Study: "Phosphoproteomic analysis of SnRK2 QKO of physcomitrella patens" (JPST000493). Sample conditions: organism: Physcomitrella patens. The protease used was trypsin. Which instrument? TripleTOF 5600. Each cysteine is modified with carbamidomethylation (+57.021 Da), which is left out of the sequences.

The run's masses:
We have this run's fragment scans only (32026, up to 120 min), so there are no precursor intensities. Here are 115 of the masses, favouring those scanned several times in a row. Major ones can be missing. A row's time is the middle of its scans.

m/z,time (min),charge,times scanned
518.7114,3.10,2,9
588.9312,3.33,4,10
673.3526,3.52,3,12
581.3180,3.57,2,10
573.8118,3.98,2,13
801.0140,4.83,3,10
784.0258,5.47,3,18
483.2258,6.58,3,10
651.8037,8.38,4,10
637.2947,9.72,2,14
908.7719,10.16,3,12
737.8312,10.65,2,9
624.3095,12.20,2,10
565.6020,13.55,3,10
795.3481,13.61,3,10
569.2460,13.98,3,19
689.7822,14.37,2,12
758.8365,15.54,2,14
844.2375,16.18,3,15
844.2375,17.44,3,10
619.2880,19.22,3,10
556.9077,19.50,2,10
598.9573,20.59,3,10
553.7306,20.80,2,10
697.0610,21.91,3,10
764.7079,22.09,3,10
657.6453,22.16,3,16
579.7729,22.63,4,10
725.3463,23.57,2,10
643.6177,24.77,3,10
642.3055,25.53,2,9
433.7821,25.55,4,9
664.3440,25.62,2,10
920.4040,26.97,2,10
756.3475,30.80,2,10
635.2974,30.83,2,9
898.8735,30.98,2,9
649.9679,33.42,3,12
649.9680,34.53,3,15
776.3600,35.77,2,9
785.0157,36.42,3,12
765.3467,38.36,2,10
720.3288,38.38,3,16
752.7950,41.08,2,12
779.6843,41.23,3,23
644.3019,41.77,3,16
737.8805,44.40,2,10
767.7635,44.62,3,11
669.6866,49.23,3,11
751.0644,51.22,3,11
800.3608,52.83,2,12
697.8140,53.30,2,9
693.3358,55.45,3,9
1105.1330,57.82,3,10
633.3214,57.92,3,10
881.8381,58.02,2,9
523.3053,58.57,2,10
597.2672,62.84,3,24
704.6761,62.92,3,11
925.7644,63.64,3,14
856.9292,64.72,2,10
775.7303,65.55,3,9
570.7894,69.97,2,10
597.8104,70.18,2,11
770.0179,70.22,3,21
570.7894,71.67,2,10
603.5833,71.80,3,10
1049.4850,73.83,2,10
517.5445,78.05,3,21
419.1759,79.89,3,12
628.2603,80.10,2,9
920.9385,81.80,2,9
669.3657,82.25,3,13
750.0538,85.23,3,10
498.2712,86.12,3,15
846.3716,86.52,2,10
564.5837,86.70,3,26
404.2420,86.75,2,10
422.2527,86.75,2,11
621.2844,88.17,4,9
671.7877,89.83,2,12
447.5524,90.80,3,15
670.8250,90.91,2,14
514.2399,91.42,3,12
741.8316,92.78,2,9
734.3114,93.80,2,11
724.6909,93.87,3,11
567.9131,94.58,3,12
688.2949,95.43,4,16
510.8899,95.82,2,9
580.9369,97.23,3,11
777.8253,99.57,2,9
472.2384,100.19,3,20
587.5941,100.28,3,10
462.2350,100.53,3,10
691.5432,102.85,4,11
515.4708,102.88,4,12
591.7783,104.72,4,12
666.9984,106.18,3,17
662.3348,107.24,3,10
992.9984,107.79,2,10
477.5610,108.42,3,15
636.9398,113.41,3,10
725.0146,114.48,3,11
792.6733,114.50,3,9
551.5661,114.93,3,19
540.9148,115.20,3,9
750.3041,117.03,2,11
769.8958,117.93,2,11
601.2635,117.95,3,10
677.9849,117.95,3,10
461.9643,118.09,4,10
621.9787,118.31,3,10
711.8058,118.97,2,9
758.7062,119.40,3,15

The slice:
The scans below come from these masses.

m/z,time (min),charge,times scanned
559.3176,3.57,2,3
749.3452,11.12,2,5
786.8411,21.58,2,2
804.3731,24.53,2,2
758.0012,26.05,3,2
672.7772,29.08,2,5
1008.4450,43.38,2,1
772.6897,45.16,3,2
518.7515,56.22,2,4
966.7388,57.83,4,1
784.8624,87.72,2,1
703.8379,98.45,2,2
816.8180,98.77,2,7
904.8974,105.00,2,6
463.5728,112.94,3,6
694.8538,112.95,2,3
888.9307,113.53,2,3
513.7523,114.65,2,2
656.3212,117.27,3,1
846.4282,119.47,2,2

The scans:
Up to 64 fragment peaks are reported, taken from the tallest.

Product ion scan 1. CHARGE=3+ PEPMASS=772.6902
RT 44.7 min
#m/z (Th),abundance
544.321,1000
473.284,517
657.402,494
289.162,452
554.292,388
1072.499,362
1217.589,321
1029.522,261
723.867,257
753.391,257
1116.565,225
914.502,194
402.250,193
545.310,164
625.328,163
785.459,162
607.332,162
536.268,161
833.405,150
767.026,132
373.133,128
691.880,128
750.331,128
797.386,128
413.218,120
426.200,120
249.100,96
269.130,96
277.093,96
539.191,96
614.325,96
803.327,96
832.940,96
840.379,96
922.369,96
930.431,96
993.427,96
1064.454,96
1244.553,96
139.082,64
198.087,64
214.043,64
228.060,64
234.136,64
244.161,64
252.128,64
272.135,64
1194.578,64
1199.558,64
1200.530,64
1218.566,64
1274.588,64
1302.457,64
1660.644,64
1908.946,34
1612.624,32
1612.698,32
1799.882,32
Marked peaks: 289.162 = y2, 402.250 = y3, 473.284 = y4, 544.321 = y5, 657.402 = y6, 785.459 = y7, 914.502 = y8, 1029.522 = y9, 1116.565 = y10, 1217.589 = y11, 797.386 = y14²⁺, 539.191 = b5, 272.135 = y2-NH3, 554.292 = b6-H3PO4, 625.328 = b7-H3PO4, 753.391 = b8-H3PO4, 767.026 = precursor-NH3³⁺, 373.133 = internal-DEQ
Candidate sequences:
* T[Phospho]ASQALAQTM[Oxidation]TSDEQIAAINR (about even, 60%)
* TAS[Phospho]QALAQTM[Oxidation]TSDEQIAAINR (about even, 40%)
The site of the modification is ambiguous.

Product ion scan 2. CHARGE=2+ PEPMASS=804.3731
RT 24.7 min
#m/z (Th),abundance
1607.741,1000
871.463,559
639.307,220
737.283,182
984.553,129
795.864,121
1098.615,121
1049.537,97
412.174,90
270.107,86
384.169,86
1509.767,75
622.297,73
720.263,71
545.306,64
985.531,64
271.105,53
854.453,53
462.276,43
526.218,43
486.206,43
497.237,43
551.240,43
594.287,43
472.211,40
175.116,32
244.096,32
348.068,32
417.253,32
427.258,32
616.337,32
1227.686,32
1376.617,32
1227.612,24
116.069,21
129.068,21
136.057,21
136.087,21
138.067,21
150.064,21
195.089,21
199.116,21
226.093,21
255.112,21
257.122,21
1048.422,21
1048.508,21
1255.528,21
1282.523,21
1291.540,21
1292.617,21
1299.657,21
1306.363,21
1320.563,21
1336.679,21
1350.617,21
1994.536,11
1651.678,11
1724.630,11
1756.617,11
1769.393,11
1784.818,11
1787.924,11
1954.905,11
Marked peaks: 175.116 = y1, 417.253 = y3, 545.306 = y4, 616.337 = y5, 871.463 = y8, 984.553 = y9, 1227.612 = y11, 737.283 = b7, 854.453 = y8-NH3, 526.218 = b6-H3PO4, 639.307 = b7-H3PO4, 720.263 = b7-NH3, 795.864 = precursor-NH3²⁺, 1607.741 = precursor
Candidate sequences:
* AAS[Phospho]AENLPSAAQLER (almost certain, 99%)

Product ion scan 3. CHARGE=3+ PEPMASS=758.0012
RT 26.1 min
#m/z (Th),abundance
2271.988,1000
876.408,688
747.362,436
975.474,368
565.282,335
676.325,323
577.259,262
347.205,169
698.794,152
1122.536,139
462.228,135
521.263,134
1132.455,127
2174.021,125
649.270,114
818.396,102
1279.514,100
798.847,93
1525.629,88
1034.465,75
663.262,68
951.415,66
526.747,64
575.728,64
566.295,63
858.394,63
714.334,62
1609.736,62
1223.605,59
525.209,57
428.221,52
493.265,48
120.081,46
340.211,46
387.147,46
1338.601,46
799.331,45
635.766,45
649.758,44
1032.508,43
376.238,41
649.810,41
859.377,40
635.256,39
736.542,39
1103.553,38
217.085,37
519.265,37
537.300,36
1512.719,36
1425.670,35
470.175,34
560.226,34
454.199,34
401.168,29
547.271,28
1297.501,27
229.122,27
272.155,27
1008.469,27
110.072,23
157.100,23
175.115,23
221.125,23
Marked peaks: 175.115 = y1, 347.205 = y3, 462.228 = y4, 577.259 = y5, 676.325 = y6, 747.362 = y7, 876.408 = y8, 975.474 = y9, 1122.536 = y10, 1223.605 = y11, 1338.601 = y12, 1425.670 = y13, 1609.736 = y15, 663.262 = b5, 525.209 = b9²⁺, 575.728 = b10²⁺, 1297.501 = b11, 649.270 = b11²⁺, 698.794 = b12²⁺, 1525.629 = b13, 798.847 = b14²⁺, 560.226 = y5-NH3, 858.394 = y8-H2O, 859.377 = y8-NH3, 428.221 = b4-H3PO4, 565.282 = b5-H3PO4, 951.415 = b9-H3PO4, 1132.455 = b10-H2O, 526.747 = b10-H3PO4²⁺, 1279.514 = b11-H2O, 649.810 = b12-H3PO4²⁺, 714.334 = b13-H3PO4²⁺, 2271.988 = precursor, 401.168 = internal-AVDD, 110.072 = imm(H), 120.081 = imm(F)
Candidate sequences:
* RTTS[Phospho]HPSSDTFVEAVDDTAR (about even, 45%)
* RTT[Phospho]SHPSSDTFVEAVDDTAR (less likely, 30%)
* RT[Phospho]TSHPSSDTFVEAVDDTAR (less likely, 25%)
The site of the modification is ambiguous.

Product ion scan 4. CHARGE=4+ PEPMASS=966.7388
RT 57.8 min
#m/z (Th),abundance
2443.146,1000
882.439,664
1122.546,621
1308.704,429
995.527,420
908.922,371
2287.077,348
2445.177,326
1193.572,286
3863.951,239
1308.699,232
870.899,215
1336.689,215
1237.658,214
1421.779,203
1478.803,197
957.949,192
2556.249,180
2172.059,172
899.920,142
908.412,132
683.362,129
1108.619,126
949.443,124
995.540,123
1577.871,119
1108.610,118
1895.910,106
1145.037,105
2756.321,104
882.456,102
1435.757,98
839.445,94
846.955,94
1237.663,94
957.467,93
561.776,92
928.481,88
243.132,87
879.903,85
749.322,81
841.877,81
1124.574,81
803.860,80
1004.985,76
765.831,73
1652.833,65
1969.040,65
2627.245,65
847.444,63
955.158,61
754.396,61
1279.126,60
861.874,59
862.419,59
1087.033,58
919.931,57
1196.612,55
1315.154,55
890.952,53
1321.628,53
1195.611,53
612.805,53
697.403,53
Marked peaks: 839.445 = y7, 1122.546 = y10, 561.776 = y10²⁺, 1336.689 = y12, 1435.757 = y13, 890.952 = y16²⁺, 1895.910 = y17, 1004.985 = y18²⁺, 2172.059 = y19, 2287.077 = y20, 1193.572 = y21²⁺, 2443.146 = y22, 2556.249 = y23, 2627.245 = y24, 2756.321 = y25, 683.362 = b6, 754.396 = b7, 882.439 = b8, 995.527 = b9, 1108.619 = b10, 1237.658 = b11, 1308.699 = b12, 1421.779 = b13, 1478.803 = b14, 1577.871 = b15, 846.955 = b16²⁺, 928.481 = b17²⁺, 1969.040 = b18, 3863.951 = precursor, 243.132 = internal-LE
Candidate sequences:
* IGHFVEAQILEAIGVDYIDESEVLTPADDVNHINK (almost certain, 99%)

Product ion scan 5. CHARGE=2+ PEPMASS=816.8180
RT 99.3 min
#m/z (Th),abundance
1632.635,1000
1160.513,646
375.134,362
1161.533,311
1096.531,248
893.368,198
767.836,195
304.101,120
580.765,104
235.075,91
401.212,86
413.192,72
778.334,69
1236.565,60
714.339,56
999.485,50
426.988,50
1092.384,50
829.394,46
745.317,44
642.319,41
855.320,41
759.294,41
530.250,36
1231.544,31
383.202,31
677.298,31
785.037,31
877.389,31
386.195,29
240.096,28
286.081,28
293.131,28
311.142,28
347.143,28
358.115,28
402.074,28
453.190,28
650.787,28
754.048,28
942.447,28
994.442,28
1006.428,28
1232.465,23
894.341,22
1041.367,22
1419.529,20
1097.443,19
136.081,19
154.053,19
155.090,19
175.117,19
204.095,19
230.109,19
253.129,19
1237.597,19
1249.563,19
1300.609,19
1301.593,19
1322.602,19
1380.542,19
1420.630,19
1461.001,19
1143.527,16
Marked peaks: 175.117 = y1, 401.212 = y3, 530.250 = y4, 677.298 = y5, 778.334 = y6, 893.368 = y7, 1006.428 = y8, 1160.513 = y10, 580.765 = y10²⁺, 1231.544 = y11, 235.075 = b2, 402.074 = b3, 383.202 = y3-H2O, 714.339 = y6-CH4SO, 942.447 = y8-CH4SO, 1300.609 = y12-H3PO4, 1380.542 = y12-H2O, 650.787 = y12-H3PO4²⁺, 304.101 = b3-H3PO4, 375.134 = b4-H3PO4, 767.836 = precursor-H3PO4²⁺
Candidate sequences:
* SM[Oxidation]S[Phospho]APGLDTM[Oxidation]EPER (almost certain, 98%)

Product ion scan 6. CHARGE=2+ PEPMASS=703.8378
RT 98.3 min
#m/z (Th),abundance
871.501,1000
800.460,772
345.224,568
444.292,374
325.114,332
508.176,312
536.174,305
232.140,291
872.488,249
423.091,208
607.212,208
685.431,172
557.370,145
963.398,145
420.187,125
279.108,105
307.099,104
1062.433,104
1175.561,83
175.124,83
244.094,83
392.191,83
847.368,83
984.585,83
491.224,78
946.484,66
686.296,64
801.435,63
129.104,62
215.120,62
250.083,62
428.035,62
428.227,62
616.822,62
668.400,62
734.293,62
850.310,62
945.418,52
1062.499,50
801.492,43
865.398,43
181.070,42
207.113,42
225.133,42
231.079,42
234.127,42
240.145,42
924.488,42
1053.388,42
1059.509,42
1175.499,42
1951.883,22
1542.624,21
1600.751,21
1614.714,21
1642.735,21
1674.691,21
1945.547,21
Marked peaks: 232.140 = y2, 345.224 = y3, 444.292 = y4, 557.370 = y5, 685.431 = y6, 800.460 = y7, 871.501 = y8, 984.585 = y9, 423.091 = b4, 536.174 = b5, 607.212 = b6, 668.400 = y6-NH3, 325.114 = b4-H3PO4, 865.398 = b9-H3PO4, 244.094 = internal-DQ
Candidate sequences:
* [Gln->pyro-Glu]-QSS[Phospho]GLADQLVLGR (about even, 60%)
* [Gln->pyro-Glu]-QS[Phospho]SGLADQLVLGR (about even, 40%)
The site of the modification is ambiguous.

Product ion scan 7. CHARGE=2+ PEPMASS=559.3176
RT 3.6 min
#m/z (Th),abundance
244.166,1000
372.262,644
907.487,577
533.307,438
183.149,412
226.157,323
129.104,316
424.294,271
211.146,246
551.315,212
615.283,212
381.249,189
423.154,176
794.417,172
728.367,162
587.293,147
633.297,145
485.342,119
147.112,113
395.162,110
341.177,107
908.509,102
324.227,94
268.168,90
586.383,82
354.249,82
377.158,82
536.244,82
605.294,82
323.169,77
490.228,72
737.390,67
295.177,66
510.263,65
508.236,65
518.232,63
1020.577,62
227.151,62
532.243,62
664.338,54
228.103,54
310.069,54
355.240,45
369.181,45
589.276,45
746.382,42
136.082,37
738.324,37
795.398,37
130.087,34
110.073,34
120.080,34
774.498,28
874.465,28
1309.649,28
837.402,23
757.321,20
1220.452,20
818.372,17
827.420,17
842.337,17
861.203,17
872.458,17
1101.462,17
Marked peaks: 147.112 = y1, 244.166 = y2, 485.342 = y4, 907.487 = y8, 211.146 = b2, 633.297 = b6, 874.465 = b8, 130.087 = y1-NH3, 615.283 = b6-H2O, 183.149 = a2, 605.294 = a6, 423.154 = internal-STSM[Oxidation]
Candidate sequences:
* IPSTSM[Oxidation]KLPK (about even, 50%)
* IPSTSM[Oxidation]LKPK (less likely, 5%)
* RVFDDLKPK (less likely, 5%)

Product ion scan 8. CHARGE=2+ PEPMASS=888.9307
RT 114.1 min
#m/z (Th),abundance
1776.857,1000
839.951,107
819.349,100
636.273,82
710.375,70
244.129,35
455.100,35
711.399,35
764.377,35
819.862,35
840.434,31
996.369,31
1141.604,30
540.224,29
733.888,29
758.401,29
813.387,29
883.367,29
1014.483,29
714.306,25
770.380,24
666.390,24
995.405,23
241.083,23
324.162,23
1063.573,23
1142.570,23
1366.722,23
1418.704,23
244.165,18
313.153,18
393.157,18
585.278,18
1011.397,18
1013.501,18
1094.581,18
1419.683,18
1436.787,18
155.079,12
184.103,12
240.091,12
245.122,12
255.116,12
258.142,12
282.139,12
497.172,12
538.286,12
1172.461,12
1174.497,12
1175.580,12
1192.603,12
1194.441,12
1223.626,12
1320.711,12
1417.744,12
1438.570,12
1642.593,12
Marked peaks: 244.129 = y2, 636.273 = y5, 764.377 = y6, 1063.573 = y9, 1192.603 = y10, 1418.704 = y12, 585.278 = b6, 714.306 = b7, 813.387 = b8, 1013.501 = b10, 1141.604 = b11, 1366.722 = b13, 313.153 = y3-H3PO4, 666.390 = y6-H3PO4, 1175.580 = y10-NH3, 1320.711 = y12-H3PO4, 1417.744 = y13-H3PO4, 839.951 = precursor-H3PO4²⁺, 393.157 = internal-PKS[Phospho]
Candidate sequences:
* FGGPPEEVTVKPKS[Phospho]PQ (almost certain, 99%)

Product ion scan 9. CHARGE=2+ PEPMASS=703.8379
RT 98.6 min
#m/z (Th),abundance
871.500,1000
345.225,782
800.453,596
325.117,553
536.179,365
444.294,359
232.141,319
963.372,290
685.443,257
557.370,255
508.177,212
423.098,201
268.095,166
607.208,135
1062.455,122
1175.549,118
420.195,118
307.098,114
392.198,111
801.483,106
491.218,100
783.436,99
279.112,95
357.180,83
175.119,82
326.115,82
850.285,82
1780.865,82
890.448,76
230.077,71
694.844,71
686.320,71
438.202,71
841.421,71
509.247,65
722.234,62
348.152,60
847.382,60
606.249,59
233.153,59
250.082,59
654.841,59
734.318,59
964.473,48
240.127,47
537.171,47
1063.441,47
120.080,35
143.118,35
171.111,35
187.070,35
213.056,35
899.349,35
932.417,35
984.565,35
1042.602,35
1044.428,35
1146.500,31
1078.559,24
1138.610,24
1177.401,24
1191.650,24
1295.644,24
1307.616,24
Marked peaks: 175.119 = y1, 232.141 = y2, 345.225 = y3, 444.294 = y4, 557.370 = y5, 685.443 = y6, 800.453 = y7, 871.500 = y8, 984.565 = y9, 1295.644 = y12, 423.098 = b4, 536.179 = b5, 607.208 = b6, 722.234 = b7, 850.285 = b8, 963.372 = b9, 1062.455 = b10, 1175.549 = b11, 783.436 = y7-NH3, 268.095 = b3-H3PO4, 325.117 = b4-H3PO4, 438.202 = b5-H3PO4, 964.473 = b10-H3PO4, 1044.428 = b10-H2O, 508.177 = a5, 654.841 = precursor-H3PO4²⁺, 694.844 = precursor-H2O²⁺, 187.070 = internal-AD, 357.180 = internal-DQL
Candidate sequences:
* [Gln->pyro-Glu]-QSS[Phospho]GLADQLVLGR (more likely than not, 70%)
* [Gln->pyro-Glu]-QS[Phospho]SGLADQLVLGR (less likely, 25%)
The site of the modification is ambiguous.

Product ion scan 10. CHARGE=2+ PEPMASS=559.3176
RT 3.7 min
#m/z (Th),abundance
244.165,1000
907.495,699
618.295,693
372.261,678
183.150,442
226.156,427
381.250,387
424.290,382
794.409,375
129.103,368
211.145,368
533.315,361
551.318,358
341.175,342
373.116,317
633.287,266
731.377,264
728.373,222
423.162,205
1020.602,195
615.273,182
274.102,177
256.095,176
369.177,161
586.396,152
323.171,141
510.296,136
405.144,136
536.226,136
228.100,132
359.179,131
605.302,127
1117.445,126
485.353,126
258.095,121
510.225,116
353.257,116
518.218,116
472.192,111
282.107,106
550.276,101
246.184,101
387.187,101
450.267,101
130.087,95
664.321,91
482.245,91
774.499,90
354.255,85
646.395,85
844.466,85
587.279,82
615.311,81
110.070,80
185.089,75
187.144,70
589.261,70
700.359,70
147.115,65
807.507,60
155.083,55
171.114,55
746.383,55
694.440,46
Marked peaks: 147.115 = y1, 244.165 = y2, 485.353 = y4, 907.495 = y8, 211.145 = b2, 633.287 = b6, 129.103 = y1-H2O, 130.087 = y1-NH3, 226.156 = y2-H2O, 615.273 = b6-H2O, 183.150 = a2, 605.302 = a6
Candidate sequences:
* IPSTSM[Oxidation]KLPK (more likely than not, 75%)
* IPSTSM[Oxidation]LKPK (less likely, 15%)
These differ by one swap of neighbours.

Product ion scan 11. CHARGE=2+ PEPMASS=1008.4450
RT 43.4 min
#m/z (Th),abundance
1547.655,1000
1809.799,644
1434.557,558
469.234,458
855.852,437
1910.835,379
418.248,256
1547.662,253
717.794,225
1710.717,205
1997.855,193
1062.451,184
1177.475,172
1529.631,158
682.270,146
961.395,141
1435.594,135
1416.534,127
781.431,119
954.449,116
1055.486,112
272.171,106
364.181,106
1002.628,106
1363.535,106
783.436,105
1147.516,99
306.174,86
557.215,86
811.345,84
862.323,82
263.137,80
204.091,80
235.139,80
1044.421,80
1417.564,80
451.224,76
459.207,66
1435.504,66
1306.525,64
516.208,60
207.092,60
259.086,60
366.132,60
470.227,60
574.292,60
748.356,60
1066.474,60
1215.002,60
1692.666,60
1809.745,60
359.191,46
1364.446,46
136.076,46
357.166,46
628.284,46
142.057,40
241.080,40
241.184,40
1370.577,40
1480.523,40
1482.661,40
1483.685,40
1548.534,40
Marked peaks: 469.234 = y4, 954.449 = y9, 1055.486 = y10, 862.323 = b9, 961.395 = b10, 1062.451 = b11, 1177.475 = b12, 1306.525 = b13, 1363.535 = b14, 1434.557 = b15, 1547.655 = b16, 1710.717 = b17, 1809.799 = b18, 1910.835 = b19, 451.224 = y4-H2O, 1483.685 = y14-H2O, 1044.421 = b11-H2O, 1370.577 = b15-CH4SO, 1416.534 = b15-H2O, 1529.631 = b16-H2O, 263.137 = internal-YV, 136.076 = imm(Y)
Candidate sequences:
* GTGPDSAEM[Oxidation]VTDEGAIYVTS (almost certain, 98%)

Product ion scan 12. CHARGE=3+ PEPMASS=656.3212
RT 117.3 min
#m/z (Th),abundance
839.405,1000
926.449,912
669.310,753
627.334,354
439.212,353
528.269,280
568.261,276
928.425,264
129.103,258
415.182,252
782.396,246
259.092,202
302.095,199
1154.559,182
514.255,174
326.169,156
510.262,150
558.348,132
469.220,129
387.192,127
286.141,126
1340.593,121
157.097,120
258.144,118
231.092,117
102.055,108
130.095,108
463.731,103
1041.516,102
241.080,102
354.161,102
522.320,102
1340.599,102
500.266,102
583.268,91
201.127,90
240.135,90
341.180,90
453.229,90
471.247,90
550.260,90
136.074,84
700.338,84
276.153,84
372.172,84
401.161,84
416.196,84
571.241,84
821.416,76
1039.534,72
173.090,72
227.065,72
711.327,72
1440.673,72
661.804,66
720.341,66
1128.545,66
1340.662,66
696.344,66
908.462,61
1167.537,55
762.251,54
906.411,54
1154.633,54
Marked peaks: 276.153 = y2, 439.212 = y3, 568.261 = y4, 669.310 = y5, 782.396 = y6, 839.405 = y7, 926.449 = y8, 463.731 = y8²⁺, 1039.534 = y9, 1154.559 = y10, 1340.599 = y12, 720.341 = y13²⁺, 157.097 = b2, 286.141 = b3, 415.182 = b4, 528.269 = b5, 627.334 = b6, 928.425 = b9, 1041.516 = b10, 1128.545 = b11, 550.260 = y4-H2O, 821.416 = y7-H2O, 661.804 = y12-H2O²⁺, 510.262 = b5-H2O, 1167.537 = b12-H2O, 129.103 = a2, 258.144 = a3, 241.080 = internal-EE-H2O, 259.092 = internal-EE, 471.247 = internal-VEEI, 102.055 = imm(E), 136.074 = imm(Y)
Candidate sequences:
* GVEEIVGEDLSGLTEYEK (almost certain, 99%)

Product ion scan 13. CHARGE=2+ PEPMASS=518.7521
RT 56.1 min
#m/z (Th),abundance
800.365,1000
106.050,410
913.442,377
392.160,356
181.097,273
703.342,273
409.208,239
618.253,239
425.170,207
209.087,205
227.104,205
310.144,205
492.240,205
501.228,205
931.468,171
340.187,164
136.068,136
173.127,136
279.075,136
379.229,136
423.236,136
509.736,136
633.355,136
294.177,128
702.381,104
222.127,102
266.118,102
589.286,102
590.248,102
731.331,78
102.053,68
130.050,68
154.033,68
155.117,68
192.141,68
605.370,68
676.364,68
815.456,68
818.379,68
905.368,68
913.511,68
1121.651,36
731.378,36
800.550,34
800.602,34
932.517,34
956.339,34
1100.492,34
Marked peaks: 106.050 = y1, 392.160 = b3, 618.253 = b5, 731.331 = b6, 818.379 = b7, 931.468 = b8, 294.177 = b3-H3PO4, 633.355 = b6-H3PO4, 800.365 = b7-H2O, 913.442 = b8-H2O, 703.342 = a6, 509.736 = precursor-H2O²⁺, 227.104 = internal-PE, 279.075 = internal-PT[Phospho], 340.187 = internal-PEI
Candidate sequences:
* IPT[Phospho]PEISLS (highly likely, 95%)

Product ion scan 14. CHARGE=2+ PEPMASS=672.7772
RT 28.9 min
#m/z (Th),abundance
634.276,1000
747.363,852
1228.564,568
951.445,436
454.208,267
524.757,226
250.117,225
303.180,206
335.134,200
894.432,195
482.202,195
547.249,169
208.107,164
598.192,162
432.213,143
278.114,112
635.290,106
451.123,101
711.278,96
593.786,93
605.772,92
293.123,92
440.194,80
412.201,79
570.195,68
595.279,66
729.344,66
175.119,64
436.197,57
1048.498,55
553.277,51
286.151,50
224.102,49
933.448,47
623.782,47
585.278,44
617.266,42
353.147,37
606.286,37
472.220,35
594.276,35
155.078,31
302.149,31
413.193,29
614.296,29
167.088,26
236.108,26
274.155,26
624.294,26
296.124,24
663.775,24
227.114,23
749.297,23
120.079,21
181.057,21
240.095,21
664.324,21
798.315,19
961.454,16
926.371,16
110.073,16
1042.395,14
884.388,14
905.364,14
Marked peaks: 175.119 = y1, 303.180 = y2, 432.213 = y3, 547.249 = y4, 634.276 = y5, 747.363 = y6, 894.432 = y7, 951.445 = y8, 1048.498 = y9, 524.757 = y9²⁺, 451.123 = b4, 598.192 = b5, 711.278 = b6, 798.315 = b7, 1042.395 = b9, 286.151 = y2-NH3, 729.344 = y6-H2O, 933.448 = y8-H2O, 296.124 = b3-H3PO4, 353.147 = b4-H3PO4, 570.195 = a5, 623.782 = precursor-H3PO4²⁺, 663.775 = precursor-H2O²⁺, 302.149 = internal-PGF, 120.079 = imm(F)
Candidate sequences:
* [Acetyl]-SS[Phospho]PGFLSDEQR (highly likely, 90%)
* [Acetyl]-S[Phospho]SPGFLSDEQR (less likely, 5%)
The site of the modification is ambiguous.

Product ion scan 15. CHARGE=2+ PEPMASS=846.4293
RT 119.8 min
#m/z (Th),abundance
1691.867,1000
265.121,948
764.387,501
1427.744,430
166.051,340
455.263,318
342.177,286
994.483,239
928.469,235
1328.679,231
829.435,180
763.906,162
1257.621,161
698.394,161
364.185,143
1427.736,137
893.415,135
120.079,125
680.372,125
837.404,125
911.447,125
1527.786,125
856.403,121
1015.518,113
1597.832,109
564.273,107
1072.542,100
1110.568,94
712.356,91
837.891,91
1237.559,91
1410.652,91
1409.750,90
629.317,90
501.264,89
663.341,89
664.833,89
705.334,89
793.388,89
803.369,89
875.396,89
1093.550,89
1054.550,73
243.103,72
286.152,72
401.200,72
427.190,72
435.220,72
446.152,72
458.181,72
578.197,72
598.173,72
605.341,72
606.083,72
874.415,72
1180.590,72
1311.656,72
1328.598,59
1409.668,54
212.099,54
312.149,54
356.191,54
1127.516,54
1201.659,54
Marked peaks: 166.051 = y1, 265.121 = y2, 364.185 = y3, 435.220 = y4, 564.273 = y5, 764.387 = y7, 893.415 = y8, 994.483 = y9, 1093.550 = y10, 1180.590 = y11, 342.177 = b3, 455.263 = b4, 698.394 = b7, 928.469 = b9, 1015.518 = b10, 1257.621 = b12, 1328.679 = b13, 1427.736 = b14, 829.435 = y8-CH4SO, 680.372 = b7-H2O, 911.447 = b9-NH3, 1110.568 = b11-H2O, 1311.656 = b13-NH3, 1409.750 = b14-H2O, 356.191 = internal-NQI
Candidate sequences:
* VNQIGSVTESIEAVVM[Oxidation] (almost certain, 99%)

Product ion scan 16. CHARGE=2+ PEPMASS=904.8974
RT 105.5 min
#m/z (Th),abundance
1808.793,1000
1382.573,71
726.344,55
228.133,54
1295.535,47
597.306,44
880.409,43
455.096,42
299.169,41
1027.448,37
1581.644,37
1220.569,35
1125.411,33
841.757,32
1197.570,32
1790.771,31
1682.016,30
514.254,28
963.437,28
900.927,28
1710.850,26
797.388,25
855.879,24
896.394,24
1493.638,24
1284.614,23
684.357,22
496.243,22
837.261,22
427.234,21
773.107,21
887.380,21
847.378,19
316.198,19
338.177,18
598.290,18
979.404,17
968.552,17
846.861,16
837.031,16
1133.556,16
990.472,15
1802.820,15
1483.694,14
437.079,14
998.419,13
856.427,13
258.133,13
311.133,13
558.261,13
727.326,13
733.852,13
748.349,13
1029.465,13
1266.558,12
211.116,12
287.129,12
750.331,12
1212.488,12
Marked peaks: 338.177 = y2, 496.243 = y4, 597.306 = y5, 726.344 = y6, 797.388 = y7, 1125.411 = y9, 1295.535 = y11, 1382.573 = y12, 1581.644 = y14, 228.133 = b2, 299.169 = b3, 427.234 = b4, 514.254 = b5, 684.357 = b7, 1212.488 = b11, 880.409 = y8-H3PO4, 1027.448 = y9-H3PO4, 1197.570 = y11-H3PO4, 1284.614 = y12-H3PO4, 1483.694 = y14-H3PO4, 846.861 = y15-NH3²⁺, 896.394 = precursor-NH3²⁺
Candidate sequences:
* VQAQSGIM[Oxidation]T[Phospho]AETGTYR (almost certain, 99%)

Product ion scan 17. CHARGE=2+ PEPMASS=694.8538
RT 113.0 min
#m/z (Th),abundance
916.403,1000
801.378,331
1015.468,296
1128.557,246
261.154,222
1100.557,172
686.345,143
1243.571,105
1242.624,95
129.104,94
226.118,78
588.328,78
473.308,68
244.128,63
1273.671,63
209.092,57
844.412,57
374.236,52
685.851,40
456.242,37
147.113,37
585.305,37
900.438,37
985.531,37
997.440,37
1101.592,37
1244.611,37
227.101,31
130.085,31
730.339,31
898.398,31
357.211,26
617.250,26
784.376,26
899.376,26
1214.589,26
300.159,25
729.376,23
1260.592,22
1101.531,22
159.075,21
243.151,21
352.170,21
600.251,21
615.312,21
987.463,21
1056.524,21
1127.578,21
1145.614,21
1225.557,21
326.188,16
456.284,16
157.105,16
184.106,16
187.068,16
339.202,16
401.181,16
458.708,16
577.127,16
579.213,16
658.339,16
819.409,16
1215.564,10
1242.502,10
Marked peaks: 147.113 = y1, 261.154 = y2, 374.236 = y3, 473.308 = y4, 588.328 = y5, 1273.671 = y11, 187.068 = b2, 300.159 = b3, 585.305 = b5, 686.345 = b6, 801.378 = b7, 916.403 = b8, 458.708 = b8²⁺, 1015.468 = b9, 1128.557 = b10, 129.104 = y1-H2O, 130.085 = y1-NH3, 244.128 = y2-NH3, 357.211 = y3-NH3, 456.284 = y4-NH3, 898.398 = b8-H2O, 899.376 = b8-NH3, 997.440 = b9-H2O, 1225.557 = b11-NH3, 159.075 = a2, 1100.557 = a10, 685.851 = precursor-H2O²⁺
Candidate sequences:
* DALRETDDVLNK (almost certain, 99%)

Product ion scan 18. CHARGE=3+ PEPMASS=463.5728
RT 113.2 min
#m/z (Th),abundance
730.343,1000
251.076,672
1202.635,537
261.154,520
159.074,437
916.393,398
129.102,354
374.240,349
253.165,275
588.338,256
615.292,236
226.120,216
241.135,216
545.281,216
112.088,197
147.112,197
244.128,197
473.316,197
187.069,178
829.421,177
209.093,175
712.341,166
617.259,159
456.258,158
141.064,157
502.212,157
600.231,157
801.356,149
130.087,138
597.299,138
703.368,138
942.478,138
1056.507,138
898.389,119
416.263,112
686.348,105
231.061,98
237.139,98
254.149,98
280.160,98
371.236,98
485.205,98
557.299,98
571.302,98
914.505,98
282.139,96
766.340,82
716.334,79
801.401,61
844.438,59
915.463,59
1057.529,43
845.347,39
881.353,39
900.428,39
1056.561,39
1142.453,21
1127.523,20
Same neutral mass as scan 17, in a different charge state and at about the same time. Shared peaks include scan 17's b2, b6, b8, y1, y2, y3, y4 and y5.
Marked peaks: 147.112 = y1, 261.154 = y2, 374.240 = y3, 473.316 = y4, 588.338 = y5, 703.368 = y6, 545.281 = y9²⁺, 1202.635 = y10, 187.069 = b2, 456.258 = b4, 686.348 = b6, 916.393 = b8, 129.102 = y1-H2O, 130.087 = y1-NH3, 244.128 = y2-NH3, 571.302 = y5-NH3, 282.139 = b3-H2O, 898.389 = b8-H2O, 159.074 = a2, 231.061 = internal-DD, 112.088 = imm(R-NH3)
Candidate sequences:
* DALRETDDVLNK (almost certain, 98%)

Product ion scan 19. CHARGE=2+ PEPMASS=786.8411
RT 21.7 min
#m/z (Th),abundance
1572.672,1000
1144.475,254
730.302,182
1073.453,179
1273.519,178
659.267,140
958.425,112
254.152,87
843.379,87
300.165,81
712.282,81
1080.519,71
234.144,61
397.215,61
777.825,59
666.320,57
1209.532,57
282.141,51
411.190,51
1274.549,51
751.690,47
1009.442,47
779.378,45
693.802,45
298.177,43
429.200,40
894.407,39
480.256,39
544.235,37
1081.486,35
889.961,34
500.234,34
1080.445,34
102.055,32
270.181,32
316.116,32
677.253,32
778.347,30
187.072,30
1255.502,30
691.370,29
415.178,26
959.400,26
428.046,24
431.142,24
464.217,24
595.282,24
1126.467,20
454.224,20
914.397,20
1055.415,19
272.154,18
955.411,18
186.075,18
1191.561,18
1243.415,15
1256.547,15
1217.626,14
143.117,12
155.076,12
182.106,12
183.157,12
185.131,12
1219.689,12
Marked peaks: 234.144 = y2, 397.215 = y3, 544.235 = y4, 659.267 = y5, 958.425 = y8, 1073.453 = y9, 1144.475 = y10, 1273.519 = y11, 693.802 = y12²⁺, 187.072 = b2, 429.200 = b4, 500.234 = b5, 730.302 = b7, 843.379 = b8, 914.397 = b9, 1009.442 = y9-CH4SO, 1055.415 = y9-H2O, 1126.467 = y10-H2O, 1209.532 = y11-CH4SO, 1255.502 = y11-H2O, 282.141 = b3-H2O, 411.190 = b4-H2O, 712.282 = b7-H2O, 102.055 = a1, 777.825 = precursor-H2O²⁺, 1572.672 = precursor, 316.116 = internal-EAD, 415.178 = internal-ADDL, 431.142 = internal-EADD
Candidate sequences:
* EGIEADDLADM[Oxidation]YSK (almost certain, 99%)

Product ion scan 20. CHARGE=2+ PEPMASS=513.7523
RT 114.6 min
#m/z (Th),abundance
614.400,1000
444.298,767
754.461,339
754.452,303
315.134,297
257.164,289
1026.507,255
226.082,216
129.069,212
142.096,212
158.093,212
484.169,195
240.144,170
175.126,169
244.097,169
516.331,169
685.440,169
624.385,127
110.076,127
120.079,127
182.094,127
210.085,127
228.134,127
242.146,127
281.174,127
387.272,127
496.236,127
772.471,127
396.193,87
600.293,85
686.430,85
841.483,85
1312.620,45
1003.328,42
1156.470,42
Marked peaks: 387.272 = y3, 444.298 = y4, 614.400 = y6, 685.440 = y7, 772.471 = y8, 158.093 = y1-NH3, 257.164 = y2-NH3, 754.461 = y8-H2O, 841.483 = y9-H3PO4, 244.097 = b3-H3PO4, 315.134 = b4-H3PO4, 1026.507 = precursor, 228.134 = internal-VAG
Candidate sequences:
* SS[Phospho]SAVAGLVR (about even, 50%)
* S[Phospho]SSAVAGLVR (less likely, 35%)
* SSS[Phospho]AVAGLVR (less likely, 15%)
The site of the modification is ambiguous.

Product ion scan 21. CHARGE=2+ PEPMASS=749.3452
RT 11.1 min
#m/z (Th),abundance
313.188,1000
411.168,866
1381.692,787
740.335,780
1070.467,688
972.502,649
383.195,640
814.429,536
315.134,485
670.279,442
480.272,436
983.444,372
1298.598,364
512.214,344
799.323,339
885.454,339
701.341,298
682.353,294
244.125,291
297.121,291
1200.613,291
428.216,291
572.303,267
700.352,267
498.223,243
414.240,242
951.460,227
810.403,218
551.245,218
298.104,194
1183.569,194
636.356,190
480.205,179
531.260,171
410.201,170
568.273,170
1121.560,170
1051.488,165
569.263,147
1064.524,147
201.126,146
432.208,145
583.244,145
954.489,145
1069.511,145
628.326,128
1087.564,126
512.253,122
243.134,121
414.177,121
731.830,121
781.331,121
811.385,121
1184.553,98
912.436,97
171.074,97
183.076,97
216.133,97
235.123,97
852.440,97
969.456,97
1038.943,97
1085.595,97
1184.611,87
Marked peaks: 411.168 = y3, 512.214 = y4, 583.244 = y5, 670.279 = y6, 799.323 = y7, 983.444 = y9, 1070.467 = y10, 1183.569 = y11, 1298.598 = y12, 315.134 = b3, 428.216 = b4, 216.133 = y2-H3PO4, 313.188 = y3-H3PO4, 414.240 = y4-H3PO4, 572.303 = y6-H3PO4, 701.341 = y7-H3PO4, 814.429 = y8-H3PO4, 885.454 = y9-H3PO4, 972.502 = y10-H3PO4, 1085.595 = y11-H3PO4, 1200.613 = y12-H3PO4, 183.076 = b2-NH3, 297.121 = b3-H2O, 298.104 = b3-NH3, 410.201 = b4-H2O, 498.223 = b5-NH3, 568.273 = b6-H2O, 569.263 = b6-NH3, 682.353 = b7-NH3, 810.403 = b8-H2O, 811.385 = b8-NH3, 969.456 = b10-NH3, 1069.511 = b11-H2O, 700.352 = precursor-H3PO4²⁺, 740.335 = precursor-H2O²⁺, 201.126 = internal-IS, 243.134 = internal-LE
Candidate sequences:
* QADISALESATPS[Phospho]K (almost certain, 99%)

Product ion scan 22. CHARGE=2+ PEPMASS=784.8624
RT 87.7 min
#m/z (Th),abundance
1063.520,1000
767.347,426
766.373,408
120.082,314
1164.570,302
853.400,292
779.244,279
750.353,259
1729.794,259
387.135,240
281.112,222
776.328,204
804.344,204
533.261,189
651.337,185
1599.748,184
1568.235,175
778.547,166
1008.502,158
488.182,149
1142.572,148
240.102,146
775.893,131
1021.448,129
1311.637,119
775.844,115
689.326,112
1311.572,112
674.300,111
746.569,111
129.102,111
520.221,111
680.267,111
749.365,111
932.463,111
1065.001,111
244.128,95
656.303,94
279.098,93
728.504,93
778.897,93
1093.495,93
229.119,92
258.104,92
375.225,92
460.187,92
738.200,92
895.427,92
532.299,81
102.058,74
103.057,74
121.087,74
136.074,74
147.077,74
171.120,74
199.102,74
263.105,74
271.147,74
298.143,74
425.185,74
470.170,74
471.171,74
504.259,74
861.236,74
Marked peaks: 375.225 = y3, 504.259 = y4, 651.337 = y5, 766.373 = y6, 853.400 = y7, 1063.520 = y9, 1164.570 = y10, 1311.637 = y11, 656.303 = y11²⁺, 258.104 = b2, 240.102 = b2-H2O, 387.135 = b3-H2O, 488.182 = b4-H2O, 775.844 = precursor-H2O²⁺, 120.082 = imm(F), 121.087 = imm(F) 13C
Candidate sequences:
* EQM[Oxidation]TPLSDFEDKL (almost certain, 99%)

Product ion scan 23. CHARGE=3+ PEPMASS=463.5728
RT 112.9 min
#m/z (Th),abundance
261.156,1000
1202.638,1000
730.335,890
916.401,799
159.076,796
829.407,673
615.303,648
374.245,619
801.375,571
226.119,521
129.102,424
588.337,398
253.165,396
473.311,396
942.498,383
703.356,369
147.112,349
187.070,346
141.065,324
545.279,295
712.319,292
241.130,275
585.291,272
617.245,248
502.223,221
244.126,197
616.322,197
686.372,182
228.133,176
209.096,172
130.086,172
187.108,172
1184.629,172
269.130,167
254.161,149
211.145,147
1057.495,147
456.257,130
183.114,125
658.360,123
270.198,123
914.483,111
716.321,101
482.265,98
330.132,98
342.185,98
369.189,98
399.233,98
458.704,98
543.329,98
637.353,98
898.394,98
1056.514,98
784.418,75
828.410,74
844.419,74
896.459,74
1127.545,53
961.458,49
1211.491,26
Same precursor as scan 18 and at about the same time. The peaks in common include that scan's y1, y2, y3, y4, y5, y6, y9²⁺ and y10.
Marked peaks: 147.112 = y1, 261.156 = y2, 374.245 = y3, 473.311 = y4, 588.337 = y5, 703.356 = y6, 545.279 = y9²⁺, 1202.638 = y10, 637.353 = y11²⁺, 187.070 = b2, 456.257 = b4, 585.291 = b5, 801.375 = b7, 916.401 = b8, 458.704 = b8²⁺, 129.102 = y1-H2O, 130.086 = y1-NH3, 244.126 = y2-NH3, 1184.629 = y10-H2O, 898.394 = b8-H2O, 159.076 = a2, 228.133 = internal-LN, 330.132 = internal-DDV, 399.233 = internal-LRE, 502.223 = internal-RETD
Candidate sequences:
* DALRETDDVLNK (almost certain, 98%)

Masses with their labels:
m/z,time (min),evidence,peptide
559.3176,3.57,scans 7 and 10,IPSTSM[Oxidation]KLPK (uncertain)
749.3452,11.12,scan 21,QADISALESATPS[Phospho]K
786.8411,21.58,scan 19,EGIEADDLADM[Oxidation]YSK
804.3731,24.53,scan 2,AAS[Phospho]AENLPSAAQLER
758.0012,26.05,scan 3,RTTS[Phospho]HPSSDTFVEAVDDTAR (site uncertain)
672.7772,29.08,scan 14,[Acetyl]-SS[Phospho]PGFLSDEQR (site uncertain)
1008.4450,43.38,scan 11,GTGPDSAEM[Oxidation]VTDEGAIYVTS
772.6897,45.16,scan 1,T[Phospho]ASQALAQTM[Oxidation]TSDEQIAAINR (site uncertain)
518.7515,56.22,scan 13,IPT[Phospho]PEISLS
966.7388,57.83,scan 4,IGHFVEAQILEAIGVDYIDESEVLTPADDVNHINK
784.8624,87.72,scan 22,EQM[Oxidation]TPLSDFEDKL
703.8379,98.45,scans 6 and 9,[Gln->pyro-Glu]-QSS[Phospho]GLADQLVLGR (site uncertain)
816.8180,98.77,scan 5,SM[Oxidation]S[Phospho]APGLDTM[Oxidation]EPER
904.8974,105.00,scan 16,VQAQSGIM[Oxidation]T[Phospho]AETGTYR
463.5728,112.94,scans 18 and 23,DALRETDDVLNK
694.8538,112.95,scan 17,DALRETDDVLNK
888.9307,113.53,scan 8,FGGPPEEVTVKPKS[Phospho]PQ
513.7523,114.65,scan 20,SS[Phospho]SAVAGLVR (site uncertain)
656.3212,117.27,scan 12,GVEEIVGEDLSGLTEYEK
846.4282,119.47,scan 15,VNQIGSVTESIEAVVM[Oxidation]